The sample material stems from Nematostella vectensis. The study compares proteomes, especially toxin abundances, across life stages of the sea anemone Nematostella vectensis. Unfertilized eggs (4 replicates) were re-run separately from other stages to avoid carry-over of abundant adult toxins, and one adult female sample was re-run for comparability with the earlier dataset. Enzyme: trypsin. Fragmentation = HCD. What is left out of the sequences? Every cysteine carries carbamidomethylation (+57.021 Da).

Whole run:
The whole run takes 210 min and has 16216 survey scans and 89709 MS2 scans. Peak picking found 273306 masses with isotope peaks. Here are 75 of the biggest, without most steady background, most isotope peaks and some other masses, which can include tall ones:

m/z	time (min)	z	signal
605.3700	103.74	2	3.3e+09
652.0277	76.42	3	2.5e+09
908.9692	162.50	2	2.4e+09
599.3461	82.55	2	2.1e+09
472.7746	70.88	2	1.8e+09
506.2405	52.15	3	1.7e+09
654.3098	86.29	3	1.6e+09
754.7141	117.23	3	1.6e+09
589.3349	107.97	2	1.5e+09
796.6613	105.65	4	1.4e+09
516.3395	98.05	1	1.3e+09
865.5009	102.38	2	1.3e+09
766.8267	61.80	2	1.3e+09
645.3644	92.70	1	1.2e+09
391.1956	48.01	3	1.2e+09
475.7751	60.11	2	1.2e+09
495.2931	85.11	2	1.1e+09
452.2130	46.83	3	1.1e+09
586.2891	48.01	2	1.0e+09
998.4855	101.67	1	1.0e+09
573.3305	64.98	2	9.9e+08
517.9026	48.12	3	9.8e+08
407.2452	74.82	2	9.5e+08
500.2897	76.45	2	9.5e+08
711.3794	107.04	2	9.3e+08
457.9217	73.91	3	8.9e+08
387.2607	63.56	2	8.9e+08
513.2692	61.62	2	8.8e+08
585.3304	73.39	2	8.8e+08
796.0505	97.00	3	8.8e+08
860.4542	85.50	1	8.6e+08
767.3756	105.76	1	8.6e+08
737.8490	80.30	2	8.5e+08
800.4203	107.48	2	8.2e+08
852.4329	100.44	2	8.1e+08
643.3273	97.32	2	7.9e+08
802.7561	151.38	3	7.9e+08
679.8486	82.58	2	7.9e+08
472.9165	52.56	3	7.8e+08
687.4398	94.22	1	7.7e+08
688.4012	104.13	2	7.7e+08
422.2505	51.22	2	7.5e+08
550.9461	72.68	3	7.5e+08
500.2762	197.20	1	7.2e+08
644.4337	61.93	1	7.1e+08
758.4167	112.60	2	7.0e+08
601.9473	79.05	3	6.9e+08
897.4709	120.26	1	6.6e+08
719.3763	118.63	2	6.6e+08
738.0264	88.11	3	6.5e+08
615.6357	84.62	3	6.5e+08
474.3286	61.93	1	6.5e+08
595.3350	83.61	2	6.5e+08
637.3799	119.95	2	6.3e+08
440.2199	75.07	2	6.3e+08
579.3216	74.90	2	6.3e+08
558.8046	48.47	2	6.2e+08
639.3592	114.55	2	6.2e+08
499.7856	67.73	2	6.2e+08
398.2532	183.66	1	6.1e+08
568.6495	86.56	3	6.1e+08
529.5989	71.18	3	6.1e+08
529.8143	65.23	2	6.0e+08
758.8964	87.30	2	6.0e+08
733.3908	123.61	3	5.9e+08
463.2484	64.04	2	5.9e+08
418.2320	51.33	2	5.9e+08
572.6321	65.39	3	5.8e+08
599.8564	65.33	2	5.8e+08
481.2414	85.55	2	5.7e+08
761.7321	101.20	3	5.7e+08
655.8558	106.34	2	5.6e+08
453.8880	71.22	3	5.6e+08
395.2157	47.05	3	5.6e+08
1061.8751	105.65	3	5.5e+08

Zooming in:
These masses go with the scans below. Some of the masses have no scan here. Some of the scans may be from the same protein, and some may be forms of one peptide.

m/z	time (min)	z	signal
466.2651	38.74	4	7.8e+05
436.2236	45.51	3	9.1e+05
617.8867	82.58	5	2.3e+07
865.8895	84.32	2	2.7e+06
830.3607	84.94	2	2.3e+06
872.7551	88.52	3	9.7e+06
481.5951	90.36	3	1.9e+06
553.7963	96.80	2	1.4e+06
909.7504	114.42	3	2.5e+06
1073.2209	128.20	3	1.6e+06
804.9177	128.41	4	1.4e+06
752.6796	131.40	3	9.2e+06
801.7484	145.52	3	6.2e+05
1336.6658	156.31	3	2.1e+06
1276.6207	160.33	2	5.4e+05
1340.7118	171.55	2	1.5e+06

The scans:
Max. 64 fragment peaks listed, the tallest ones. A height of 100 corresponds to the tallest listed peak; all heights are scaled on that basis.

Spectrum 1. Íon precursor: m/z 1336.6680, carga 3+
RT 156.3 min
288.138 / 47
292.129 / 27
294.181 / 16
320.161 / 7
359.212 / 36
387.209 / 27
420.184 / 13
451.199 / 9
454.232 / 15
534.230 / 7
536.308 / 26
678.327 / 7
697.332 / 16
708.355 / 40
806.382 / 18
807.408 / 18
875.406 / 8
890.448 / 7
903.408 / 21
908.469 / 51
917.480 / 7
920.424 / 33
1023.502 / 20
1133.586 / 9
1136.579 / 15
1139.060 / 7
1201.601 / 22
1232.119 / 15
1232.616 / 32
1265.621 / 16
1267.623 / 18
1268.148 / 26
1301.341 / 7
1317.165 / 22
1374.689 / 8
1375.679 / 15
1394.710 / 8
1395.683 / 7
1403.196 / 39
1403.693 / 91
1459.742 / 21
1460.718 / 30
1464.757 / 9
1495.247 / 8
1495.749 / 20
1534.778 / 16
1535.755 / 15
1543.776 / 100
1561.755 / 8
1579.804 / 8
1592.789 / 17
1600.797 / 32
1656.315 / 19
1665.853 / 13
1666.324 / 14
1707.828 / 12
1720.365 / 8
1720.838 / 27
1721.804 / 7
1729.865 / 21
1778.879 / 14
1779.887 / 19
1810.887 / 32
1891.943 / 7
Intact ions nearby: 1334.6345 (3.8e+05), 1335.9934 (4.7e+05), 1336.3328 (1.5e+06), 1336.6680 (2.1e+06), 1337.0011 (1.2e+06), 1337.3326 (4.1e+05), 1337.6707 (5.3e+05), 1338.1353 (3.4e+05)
Assigned peaks:
1543.776,b15
1403.693,y26++ 13C
908.469,y8
288.138,b3
708.355,y6
1403.196,y26++
359.212,a4
920.424,b8
1232.616,y22++ 13C
1600.797,y30++
292.129,internal-YQ
387.209,b4
536.308,y4
1201.601,b11
1317.165,y24++
1729.865,b17
903.408,b8-NH3
1459.742,y27++
1495.749,y28++ 13C
1023.502,y9
1779.887,y16 13C
1656.315,y31-NH3++
1267.623,y23++
806.382,b7
294.181,y2
1265.621,y11
1534.778,y29-H2O++
1232.119,y22++
1136.579,y10
454.232,internal-PALGD
1778.879,y16
420.184,internal-YQQ
1707.828,y15
1464.757,y13
1561.755,y14-NH3
1495.247,y28++
1720.365,y32-NH3++
1374.689,y25++
320.161,internal-GVY
678.327,b6
890.448,y8-H2O
534.230,internal-YQQN
1139.060,y20++
1891.943,y17
Possible sequences: {"MVGVYQQNPALGDVASVEQQLAENAKELDTVGDELFK selected as M+2": "98%"}

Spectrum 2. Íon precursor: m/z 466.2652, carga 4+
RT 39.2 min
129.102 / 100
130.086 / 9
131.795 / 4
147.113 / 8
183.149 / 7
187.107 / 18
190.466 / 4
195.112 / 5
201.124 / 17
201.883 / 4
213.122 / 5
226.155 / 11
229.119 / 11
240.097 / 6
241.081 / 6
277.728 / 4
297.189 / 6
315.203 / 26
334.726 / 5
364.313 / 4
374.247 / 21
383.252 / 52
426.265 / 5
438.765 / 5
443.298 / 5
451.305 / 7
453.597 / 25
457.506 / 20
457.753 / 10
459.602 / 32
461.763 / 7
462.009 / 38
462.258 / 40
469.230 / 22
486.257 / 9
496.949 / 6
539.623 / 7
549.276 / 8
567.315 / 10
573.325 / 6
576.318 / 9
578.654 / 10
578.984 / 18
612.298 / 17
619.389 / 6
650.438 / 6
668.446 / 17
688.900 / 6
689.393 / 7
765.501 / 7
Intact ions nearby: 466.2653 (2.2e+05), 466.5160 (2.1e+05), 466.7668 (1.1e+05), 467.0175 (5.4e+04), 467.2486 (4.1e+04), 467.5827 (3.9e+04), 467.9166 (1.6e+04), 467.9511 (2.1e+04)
Assigned peaks: -
Possible sequences: no reliable match

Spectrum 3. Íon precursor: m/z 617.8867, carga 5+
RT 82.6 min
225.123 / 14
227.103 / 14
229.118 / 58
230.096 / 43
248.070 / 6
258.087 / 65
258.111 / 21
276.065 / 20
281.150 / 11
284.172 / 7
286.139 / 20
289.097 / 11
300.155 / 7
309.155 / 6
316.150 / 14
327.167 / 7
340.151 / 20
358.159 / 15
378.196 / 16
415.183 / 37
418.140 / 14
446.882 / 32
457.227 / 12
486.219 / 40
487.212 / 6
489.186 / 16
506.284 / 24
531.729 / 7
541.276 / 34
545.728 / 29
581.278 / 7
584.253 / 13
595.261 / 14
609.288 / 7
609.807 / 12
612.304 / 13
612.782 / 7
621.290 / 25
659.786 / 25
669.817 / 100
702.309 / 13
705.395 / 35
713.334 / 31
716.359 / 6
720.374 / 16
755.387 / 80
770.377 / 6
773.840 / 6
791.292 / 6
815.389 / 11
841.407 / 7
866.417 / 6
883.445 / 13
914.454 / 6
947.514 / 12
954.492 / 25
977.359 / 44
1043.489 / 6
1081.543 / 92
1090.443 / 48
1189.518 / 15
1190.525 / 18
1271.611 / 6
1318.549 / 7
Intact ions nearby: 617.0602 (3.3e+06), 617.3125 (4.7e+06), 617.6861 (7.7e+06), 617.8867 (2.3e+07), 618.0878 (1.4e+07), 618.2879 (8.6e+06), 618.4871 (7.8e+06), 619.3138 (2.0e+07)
Assigned peaks: -
Possible sequences: no peptide assigned

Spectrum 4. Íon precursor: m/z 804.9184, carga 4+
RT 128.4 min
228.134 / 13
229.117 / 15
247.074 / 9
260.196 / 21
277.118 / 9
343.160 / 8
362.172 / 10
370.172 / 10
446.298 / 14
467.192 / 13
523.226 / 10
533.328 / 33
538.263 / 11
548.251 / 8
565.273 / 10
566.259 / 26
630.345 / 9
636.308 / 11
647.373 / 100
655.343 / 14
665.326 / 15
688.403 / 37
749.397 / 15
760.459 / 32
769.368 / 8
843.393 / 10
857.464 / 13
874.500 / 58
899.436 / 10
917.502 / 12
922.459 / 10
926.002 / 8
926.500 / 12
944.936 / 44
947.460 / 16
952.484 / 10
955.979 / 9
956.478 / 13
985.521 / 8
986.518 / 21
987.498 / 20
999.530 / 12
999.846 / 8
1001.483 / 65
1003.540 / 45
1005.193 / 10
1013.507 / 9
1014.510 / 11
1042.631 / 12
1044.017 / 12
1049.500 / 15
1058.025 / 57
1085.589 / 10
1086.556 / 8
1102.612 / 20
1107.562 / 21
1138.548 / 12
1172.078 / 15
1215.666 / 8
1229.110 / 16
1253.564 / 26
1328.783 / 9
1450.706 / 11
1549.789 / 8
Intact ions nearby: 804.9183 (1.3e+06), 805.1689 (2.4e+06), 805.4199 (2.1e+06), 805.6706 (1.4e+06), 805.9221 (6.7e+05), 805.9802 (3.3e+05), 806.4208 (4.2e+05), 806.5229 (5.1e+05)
Assigned peaks:
647.373,y6
1001.483,b18++
874.500,y8
1058.025,b19++
1003.540,y9
944.936,b17++
533.328,y5
760.459,y7
1253.564,b11
566.259,b5
1107.562,b20++
260.196,y2
986.518,y9-NH3
1102.612,y10
1229.110,b22++
229.117,internal-DI
1049.500,b19-NH3++
665.326,b6
1172.078,b21++
446.298,y4
467.192,b4
857.464,y8-NH3
228.134,internal-NL
1138.548,b10
926.500,y17++ 13C
917.502,y25+++
538.263,a5
1085.589,y10-NH3
362.172,internal-FDV
922.459,b8
1328.783,y12
630.345,y6-NH3
985.521,y9-H2O
926.002,y17++
343.160,internal-VEN
548.251,b5-H2O
Possible sequences: {"GFFDVVKETDDIAGQHELIVENLNSSVLK": "99%"}

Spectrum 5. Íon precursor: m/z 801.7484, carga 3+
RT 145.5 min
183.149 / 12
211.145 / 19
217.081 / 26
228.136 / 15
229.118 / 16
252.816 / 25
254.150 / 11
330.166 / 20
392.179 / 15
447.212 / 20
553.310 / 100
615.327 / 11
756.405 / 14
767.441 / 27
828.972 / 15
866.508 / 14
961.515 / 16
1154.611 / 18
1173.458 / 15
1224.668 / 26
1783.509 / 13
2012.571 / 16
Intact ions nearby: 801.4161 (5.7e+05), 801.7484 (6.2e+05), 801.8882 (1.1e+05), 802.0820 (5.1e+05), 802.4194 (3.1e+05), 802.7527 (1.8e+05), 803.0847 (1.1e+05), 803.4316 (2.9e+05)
Assigned peaks:
553.310,y5
767.441,y7
1224.668,y12
217.081,b2
330.166,b3
211.145,internal-IP
229.118,internal-DL
392.179,internal-DLY
866.508,y8
183.149,internal-IP-CO
Possible sequences: {"TDLYDLLMNVATGEVTIPTHAK selected as M+1": "90%"}

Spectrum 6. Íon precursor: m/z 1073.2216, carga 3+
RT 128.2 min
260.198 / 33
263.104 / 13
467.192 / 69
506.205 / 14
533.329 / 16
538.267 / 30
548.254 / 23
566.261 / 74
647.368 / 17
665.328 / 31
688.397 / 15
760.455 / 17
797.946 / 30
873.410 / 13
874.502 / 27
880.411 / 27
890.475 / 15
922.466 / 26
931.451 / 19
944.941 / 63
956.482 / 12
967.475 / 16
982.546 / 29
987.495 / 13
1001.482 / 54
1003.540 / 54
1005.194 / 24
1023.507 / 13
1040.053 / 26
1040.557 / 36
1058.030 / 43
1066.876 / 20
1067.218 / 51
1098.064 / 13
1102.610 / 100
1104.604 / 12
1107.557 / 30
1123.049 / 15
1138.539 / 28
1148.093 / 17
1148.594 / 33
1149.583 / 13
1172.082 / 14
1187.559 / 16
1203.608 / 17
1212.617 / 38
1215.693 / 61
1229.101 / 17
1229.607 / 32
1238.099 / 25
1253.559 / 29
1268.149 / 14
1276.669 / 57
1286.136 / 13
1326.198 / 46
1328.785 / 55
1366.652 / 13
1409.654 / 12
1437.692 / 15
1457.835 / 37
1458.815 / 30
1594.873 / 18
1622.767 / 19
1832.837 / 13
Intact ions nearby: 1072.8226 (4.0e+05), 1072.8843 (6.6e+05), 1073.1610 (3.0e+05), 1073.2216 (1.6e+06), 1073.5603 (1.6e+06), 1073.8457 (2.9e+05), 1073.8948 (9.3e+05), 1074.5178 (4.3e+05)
Assigned peaks:
1102.610,y10
566.261,b5
467.192,b4
944.941,b17++
1215.693,y11
1276.669,y23++
1328.785,y12
1003.540,y9
1001.482,b18++
1067.218,precursor-NH3+++
1326.198,y24++
1058.030,b19++
1212.617,y22++
1457.835,y13
1040.557,y19++ 13C
260.198,y2
1148.594,y21++ 13C
1229.607,b22++ 13C
665.328,b6
538.267,a5
797.946,y14++
1107.557,b20++
982.546,y18++
1253.559,b11
1138.539,b10
880.411,b16++
874.502,y8
922.466,b8
1040.053,y19++
548.254,b5-H2O
1066.876,precursor-H2O+++
1622.767,b15
1594.873,y14
647.368,y6
1148.093,y21++
1203.608,y22-H2O++
1229.101,b22++
760.455,y7
533.329,y5
890.475,y16++
1437.692,b13
1172.082,b21++
1268.149,y23-NH3++
263.104,internal-FD
1023.507,b9
1366.652,b12
Possible sequences: {"GFFDVVKETDDIAGQHELIVENLNSSVLK selected as M+1": "99%"}

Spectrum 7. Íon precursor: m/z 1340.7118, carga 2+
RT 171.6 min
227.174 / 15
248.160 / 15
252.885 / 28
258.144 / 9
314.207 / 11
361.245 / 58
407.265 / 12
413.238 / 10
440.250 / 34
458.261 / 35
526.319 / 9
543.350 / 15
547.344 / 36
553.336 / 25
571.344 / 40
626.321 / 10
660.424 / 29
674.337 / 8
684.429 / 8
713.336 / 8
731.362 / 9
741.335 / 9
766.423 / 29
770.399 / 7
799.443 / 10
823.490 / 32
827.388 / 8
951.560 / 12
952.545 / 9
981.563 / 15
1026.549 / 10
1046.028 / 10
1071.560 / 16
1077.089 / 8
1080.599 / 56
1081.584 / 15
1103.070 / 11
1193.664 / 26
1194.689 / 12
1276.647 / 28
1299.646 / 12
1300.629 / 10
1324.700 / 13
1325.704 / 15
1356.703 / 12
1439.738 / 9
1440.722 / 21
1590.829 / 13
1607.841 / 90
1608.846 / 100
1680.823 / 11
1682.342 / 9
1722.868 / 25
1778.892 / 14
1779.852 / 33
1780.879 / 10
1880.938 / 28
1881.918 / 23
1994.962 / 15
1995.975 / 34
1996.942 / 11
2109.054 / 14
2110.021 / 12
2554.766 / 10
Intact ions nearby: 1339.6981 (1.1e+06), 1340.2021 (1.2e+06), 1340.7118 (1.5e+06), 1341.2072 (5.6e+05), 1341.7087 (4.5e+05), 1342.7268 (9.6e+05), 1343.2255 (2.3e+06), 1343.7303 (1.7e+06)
Assigned peaks:
1608.846,y14 13C
1607.841,y14
361.245,y3
1080.599,y9
571.344,b6
547.344,y5
458.261,b5
440.250,b5-H2O
1995.975,y18 13C
823.490,y7
660.424,y6
1193.664,y10
553.336,b6-H2O
1071.560,b11
248.160,y2
1994.962,y18
1325.704,y11 13C
543.350,a6
227.174,b2
1778.892,y16
1324.700,y11
1590.829,y14-NH3
951.560,y8
314.207,b3
799.443,b8
1046.028,y19-NH3++
258.144,internal-SGL
1439.738,y12
684.429,b7
Possible sequences: {"LLSSGLLDTGNPADMLEQYLSVLTK selected as M+2": "95%"}

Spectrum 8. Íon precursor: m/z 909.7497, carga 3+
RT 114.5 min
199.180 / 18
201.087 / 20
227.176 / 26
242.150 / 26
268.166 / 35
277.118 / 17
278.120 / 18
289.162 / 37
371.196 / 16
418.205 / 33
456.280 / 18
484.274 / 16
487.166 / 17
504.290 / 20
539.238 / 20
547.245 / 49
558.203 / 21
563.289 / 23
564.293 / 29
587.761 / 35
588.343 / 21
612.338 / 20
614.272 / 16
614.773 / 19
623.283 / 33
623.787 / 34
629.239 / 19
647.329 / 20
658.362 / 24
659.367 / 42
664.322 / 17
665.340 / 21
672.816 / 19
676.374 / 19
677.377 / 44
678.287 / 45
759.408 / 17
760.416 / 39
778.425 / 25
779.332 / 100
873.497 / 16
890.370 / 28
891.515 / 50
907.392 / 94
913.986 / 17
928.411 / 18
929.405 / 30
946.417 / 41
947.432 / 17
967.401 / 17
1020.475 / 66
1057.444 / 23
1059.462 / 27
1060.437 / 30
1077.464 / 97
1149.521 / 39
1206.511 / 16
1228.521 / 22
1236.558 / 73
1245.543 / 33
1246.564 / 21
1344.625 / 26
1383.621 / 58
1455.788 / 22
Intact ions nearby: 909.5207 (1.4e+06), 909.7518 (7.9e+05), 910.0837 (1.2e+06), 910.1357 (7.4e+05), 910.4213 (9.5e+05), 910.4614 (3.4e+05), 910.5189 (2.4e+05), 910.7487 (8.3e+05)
Assigned peaks:
779.332,y6
1077.464,b9
907.392,y7
1236.558,y10
1020.475,y8
1383.621,y11
547.245,y4
678.287,y5
946.417,b8
1149.521,y9
289.162,y2
587.761,b10++
268.166,internal-PAV
623.787,b11++ 13C
623.283,b11++
1245.543,b11
418.205,y3
929.405,b8-NH3
1060.437,b9-NH3
890.370,y7-NH3
1059.462,b9-H2O
1344.625,b12
242.150,internal-LQ
1228.521,b11-NH3
539.238,b9++
672.816,b12++
614.773,b11-NH3++
928.411,b8-H2O
947.432,y16-NH3++
614.272,b11-H2O++
Possible sequences: {"QTLHYSSEMPAVFSELQTMEENR": "99%"}

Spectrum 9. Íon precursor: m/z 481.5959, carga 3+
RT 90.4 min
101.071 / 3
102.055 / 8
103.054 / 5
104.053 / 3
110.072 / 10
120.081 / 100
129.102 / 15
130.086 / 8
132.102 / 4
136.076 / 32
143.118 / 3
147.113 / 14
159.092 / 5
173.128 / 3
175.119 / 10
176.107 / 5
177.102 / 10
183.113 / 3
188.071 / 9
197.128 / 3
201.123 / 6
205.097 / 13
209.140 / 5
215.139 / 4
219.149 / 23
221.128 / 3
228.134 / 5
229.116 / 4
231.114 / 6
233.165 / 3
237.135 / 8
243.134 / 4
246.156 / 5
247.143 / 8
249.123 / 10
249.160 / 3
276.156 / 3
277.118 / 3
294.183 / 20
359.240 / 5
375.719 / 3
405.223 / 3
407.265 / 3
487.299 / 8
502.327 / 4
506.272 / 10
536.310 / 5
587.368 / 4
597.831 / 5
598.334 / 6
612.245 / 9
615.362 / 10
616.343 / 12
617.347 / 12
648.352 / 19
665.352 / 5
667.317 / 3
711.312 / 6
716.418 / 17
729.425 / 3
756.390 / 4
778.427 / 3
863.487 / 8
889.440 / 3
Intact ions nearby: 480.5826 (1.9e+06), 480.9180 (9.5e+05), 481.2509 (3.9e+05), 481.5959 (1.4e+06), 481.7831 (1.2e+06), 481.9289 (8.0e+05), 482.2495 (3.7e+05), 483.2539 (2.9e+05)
Assigned peaks:
120.081,immonium F
136.076,immonium Y
294.183,y2
648.352,y10++
129.102,y1-H2O
147.113,y1
615.362,b5
249.123,b2
102.055,immonium E
130.086,y1-NH3
598.334,b5-NH3
231.114,b2-H2O
665.352,y5
597.831,y9++
536.310,y4
587.368,a5
243.134,b4-NH3++
405.223,b3
407.265,y3
221.128,a2
778.427,b6
Possible sequences: {"FTRPLYEELFK": "99%"}

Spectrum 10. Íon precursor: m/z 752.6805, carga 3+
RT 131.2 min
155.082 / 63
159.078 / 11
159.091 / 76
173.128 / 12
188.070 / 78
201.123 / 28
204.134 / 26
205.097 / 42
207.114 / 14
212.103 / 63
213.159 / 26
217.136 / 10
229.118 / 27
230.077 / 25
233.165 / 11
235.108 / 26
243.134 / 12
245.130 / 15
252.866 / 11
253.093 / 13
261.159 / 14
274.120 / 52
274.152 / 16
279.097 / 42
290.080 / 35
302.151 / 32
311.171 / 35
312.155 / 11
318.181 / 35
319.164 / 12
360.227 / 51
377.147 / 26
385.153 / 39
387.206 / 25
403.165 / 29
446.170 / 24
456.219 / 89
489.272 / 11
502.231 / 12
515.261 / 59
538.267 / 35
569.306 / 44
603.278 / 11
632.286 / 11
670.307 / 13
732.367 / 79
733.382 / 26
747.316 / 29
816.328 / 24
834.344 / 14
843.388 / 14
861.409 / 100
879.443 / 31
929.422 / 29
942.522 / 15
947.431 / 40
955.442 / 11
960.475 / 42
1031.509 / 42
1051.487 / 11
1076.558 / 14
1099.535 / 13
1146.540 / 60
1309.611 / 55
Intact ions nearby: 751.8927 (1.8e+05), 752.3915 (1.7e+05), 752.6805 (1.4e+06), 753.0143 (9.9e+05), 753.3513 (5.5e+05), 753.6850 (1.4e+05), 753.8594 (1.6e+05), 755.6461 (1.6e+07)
Assigned peaks:
861.409,y7
456.219,y4
732.367,y6
155.082,b2
1146.540,y10
1309.611,y11
569.306,y5
1031.509,y9
960.475,y8
279.097,internal-YD
947.431,b9
302.151,b3
747.316,b7
929.422,b9-H2O
201.123,internal-SI
229.118,internal-LD
204.134,y2
446.170,internal-CGLD
816.328,b8-H2O
274.152,a3
245.130,internal-PF
843.388,y7-H2O
834.344,b8
253.093,internal-HD
319.164,y3
173.128,internal-SI-CO
1051.487,y18++
632.286,b6
217.136,internal-PF-CO
Possible sequences: {"GPFCGLDSIYDAVEYLHDGK": "98%"}

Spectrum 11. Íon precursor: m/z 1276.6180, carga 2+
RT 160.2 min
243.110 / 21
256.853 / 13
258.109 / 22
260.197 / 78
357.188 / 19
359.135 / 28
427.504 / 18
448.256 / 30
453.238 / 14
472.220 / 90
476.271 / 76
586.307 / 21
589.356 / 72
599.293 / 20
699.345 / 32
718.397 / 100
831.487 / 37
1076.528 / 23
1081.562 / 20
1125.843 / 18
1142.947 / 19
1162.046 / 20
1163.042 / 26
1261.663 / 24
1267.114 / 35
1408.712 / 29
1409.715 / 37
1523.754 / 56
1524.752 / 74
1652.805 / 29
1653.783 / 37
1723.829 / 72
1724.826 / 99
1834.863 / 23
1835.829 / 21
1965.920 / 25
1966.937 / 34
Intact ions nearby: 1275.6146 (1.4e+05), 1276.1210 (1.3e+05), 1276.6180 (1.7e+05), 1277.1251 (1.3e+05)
Assigned peaks: -
Possible sequences: no confident match

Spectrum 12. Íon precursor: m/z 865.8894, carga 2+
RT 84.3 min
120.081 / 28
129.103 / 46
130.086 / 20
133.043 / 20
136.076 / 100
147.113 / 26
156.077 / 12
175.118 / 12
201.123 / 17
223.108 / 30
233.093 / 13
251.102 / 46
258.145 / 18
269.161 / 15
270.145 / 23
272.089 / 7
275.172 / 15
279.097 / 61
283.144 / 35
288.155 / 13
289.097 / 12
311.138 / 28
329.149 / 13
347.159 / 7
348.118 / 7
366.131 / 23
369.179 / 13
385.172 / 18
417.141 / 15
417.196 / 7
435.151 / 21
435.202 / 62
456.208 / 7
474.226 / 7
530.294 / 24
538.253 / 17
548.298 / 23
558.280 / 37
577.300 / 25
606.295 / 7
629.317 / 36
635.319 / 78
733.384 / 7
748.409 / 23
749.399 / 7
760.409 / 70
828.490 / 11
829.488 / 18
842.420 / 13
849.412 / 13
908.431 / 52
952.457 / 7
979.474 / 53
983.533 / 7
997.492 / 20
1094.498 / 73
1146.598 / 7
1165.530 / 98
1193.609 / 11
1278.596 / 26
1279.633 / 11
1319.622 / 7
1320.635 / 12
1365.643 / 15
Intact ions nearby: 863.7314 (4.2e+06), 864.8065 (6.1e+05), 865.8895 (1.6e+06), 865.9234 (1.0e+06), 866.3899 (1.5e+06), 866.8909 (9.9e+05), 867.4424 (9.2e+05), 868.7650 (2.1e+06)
Assigned peaks:
136.076,immonium Y
1165.530,y10
635.319,y5
1094.498,y9
435.202,y3
279.097,b2
979.474,y8
908.431,y7
129.103,y1-H2O
251.102,a2
147.113,y1
270.145,internal-SSL-H2O
366.131,b3
748.409,y6
435.151,b4-H2O
130.086,y1-NH3
133.043,immonium C(cam)
258.145,y2-NH3
201.123,internal-SL
275.172,y2
1365.643,y12
288.155,internal-SSL
289.097,internal-CQ
348.118,b3-H2O
Possible sequences: {"YDSSLADACISLCQK": "99%"}

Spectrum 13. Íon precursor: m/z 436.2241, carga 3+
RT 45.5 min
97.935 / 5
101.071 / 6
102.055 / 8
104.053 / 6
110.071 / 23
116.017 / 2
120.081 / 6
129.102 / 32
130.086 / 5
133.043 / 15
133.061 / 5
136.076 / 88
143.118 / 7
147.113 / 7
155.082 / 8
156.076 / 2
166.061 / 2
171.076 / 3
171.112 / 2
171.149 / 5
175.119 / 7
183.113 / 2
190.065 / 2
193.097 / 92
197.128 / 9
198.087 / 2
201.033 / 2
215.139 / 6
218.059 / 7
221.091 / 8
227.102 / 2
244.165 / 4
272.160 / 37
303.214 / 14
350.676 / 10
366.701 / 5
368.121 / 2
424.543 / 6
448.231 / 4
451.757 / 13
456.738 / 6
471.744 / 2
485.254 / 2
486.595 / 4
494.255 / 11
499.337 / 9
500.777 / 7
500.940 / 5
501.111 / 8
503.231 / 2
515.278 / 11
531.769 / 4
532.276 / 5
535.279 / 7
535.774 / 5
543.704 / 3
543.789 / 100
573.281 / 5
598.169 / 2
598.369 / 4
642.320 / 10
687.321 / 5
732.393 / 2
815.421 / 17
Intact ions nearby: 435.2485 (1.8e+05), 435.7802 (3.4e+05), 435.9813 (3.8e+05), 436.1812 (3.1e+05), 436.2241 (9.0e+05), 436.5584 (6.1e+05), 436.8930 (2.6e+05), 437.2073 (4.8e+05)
Assigned peaks: -
Possible sequences: unidentified

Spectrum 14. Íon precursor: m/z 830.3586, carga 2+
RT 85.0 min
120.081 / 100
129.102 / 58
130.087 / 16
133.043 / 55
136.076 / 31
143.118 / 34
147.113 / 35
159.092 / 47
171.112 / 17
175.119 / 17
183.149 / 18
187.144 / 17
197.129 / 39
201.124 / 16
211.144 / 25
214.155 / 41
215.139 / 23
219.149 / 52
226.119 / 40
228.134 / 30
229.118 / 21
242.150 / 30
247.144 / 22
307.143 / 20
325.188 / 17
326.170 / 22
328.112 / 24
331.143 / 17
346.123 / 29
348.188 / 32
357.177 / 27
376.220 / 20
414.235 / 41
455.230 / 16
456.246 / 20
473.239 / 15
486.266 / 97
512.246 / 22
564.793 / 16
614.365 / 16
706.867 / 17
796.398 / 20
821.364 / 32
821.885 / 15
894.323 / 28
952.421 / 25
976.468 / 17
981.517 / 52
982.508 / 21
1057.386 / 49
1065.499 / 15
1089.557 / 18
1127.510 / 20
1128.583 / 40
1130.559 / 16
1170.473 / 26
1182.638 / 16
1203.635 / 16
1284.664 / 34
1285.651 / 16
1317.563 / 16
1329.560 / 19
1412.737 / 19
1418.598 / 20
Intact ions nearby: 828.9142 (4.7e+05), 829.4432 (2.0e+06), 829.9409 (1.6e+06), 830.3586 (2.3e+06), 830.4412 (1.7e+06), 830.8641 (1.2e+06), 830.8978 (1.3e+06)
Assigned peaks:
120.081,immonium F
129.102,y1-H2O
133.043,immonium C(cam)
147.113,y1
143.118,a2
796.398,y7
1127.510,y10
1329.560,y12
331.143,b3
171.112,b2
130.087,y1-NH3
Possible sequences: {"GICSDSEDGSMFNLK": "90%"}

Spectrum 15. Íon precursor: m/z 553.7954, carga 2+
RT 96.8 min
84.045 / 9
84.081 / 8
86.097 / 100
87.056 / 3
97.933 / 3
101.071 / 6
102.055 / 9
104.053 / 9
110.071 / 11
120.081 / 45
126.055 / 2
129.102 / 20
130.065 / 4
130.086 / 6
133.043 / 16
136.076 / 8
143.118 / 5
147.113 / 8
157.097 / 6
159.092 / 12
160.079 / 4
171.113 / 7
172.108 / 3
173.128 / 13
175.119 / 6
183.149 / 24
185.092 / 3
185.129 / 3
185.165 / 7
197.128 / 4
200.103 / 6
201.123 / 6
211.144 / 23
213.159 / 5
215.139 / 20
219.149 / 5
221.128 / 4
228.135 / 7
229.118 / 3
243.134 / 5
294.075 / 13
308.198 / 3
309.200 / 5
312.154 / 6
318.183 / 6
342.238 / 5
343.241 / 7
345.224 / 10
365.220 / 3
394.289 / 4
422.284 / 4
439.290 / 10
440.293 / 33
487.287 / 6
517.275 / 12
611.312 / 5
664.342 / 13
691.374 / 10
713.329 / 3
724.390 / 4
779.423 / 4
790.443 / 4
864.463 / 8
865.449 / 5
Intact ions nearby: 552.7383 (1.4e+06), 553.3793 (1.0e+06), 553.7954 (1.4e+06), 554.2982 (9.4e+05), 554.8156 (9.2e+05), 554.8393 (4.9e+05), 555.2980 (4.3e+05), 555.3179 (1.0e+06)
Assigned peaks:
86.097,immonium L/I
120.081,immonium F
215.139,a2
664.342,y6
517.275,y5
345.224,y3
84.045,immonium E-H2O
102.055,a1
864.463,y8
175.119,y1
312.154,b3-H2O
243.134,b2
Possible sequences: {"ELSLFGDGIR": "99%"}
Likely also present: IGFVGFPSVGK (2+, m/z 554.32): y1 147.113, b2 171.113, b3 318.183, y5 487.287, y7 691.374, y8 790.443

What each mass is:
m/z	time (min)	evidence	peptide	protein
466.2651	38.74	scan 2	unknown	-
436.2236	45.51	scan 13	unknown	-
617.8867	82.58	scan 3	unknown	-
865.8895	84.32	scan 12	YDSSLADACISLCQK	Leukotriene A(4) hydrolase (A7SS27)
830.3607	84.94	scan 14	GICSDSEDGSMFNLK	UDENN domain-containing protein (A7SBG2)
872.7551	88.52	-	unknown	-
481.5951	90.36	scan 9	FTRPLYEELFK	Leukotriene A(4) hydrolase (A7SS27)
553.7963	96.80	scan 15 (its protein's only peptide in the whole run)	ELSLFGDGIR	Uncharacterized protein (A7RXD8) (rests on one peptide)
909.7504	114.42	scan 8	QTLHYSSEMPAVFSELQTMEENR	Uncharacterized protein (A7RMS6)
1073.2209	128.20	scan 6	GFFDVVKETDDIAGQHELIVENLNSSVLK selected as M+1	Uncharacterized protein (A7RMS6)
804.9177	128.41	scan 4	GFFDVVKETDDIAGQHELIVENLNSSVLK	Uncharacterized protein (A7RMS6)
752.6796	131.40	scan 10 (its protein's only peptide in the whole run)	GPFCGLDSIYDAVEYLHDGK	15-oxoprostaglandin 13-reductase (A7RIK0) (rests on one peptide)
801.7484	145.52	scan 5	TDLYDLLMNVATGEVTIPTHAK selected as M+1	UDENN domain-containing protein (A7SBG2)
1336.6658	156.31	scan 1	MVGVYQQNPALGDVASVEQQLAENAKELDTVGDELFK selected as M+2	Uncharacterized protein (A7RMS6)
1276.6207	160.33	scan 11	unknown	-
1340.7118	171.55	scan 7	LLSSGLLDTGNPADMLEQYLSVLTK selected as M+2	UDENN domain-containing protein (A7SBG2)

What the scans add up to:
- Scans 1, 4, 6 and 8: 3 peptides of Uncharacterized protein (NEMVEDRAFT_v1g160673, A7RMS6). These scans cover residues 70-98, 199-221 and 363-399 of its 520 residues.
- Scans 5, 7 and 14: 3 peptides of UDENN domain-containing protein (NEMVEDRAFT_v1g187863, A7SBG2). These scans cover residues 66-105 and 205-226 of its 314 residues.
- Scans 9 and 12: 2 peptides of Leukotriene A(4) hydrolase (NEMVEDRAFT_v1g247046, A7SS27). These scans cover residues 461-475 and 570-580 of its 614 residues.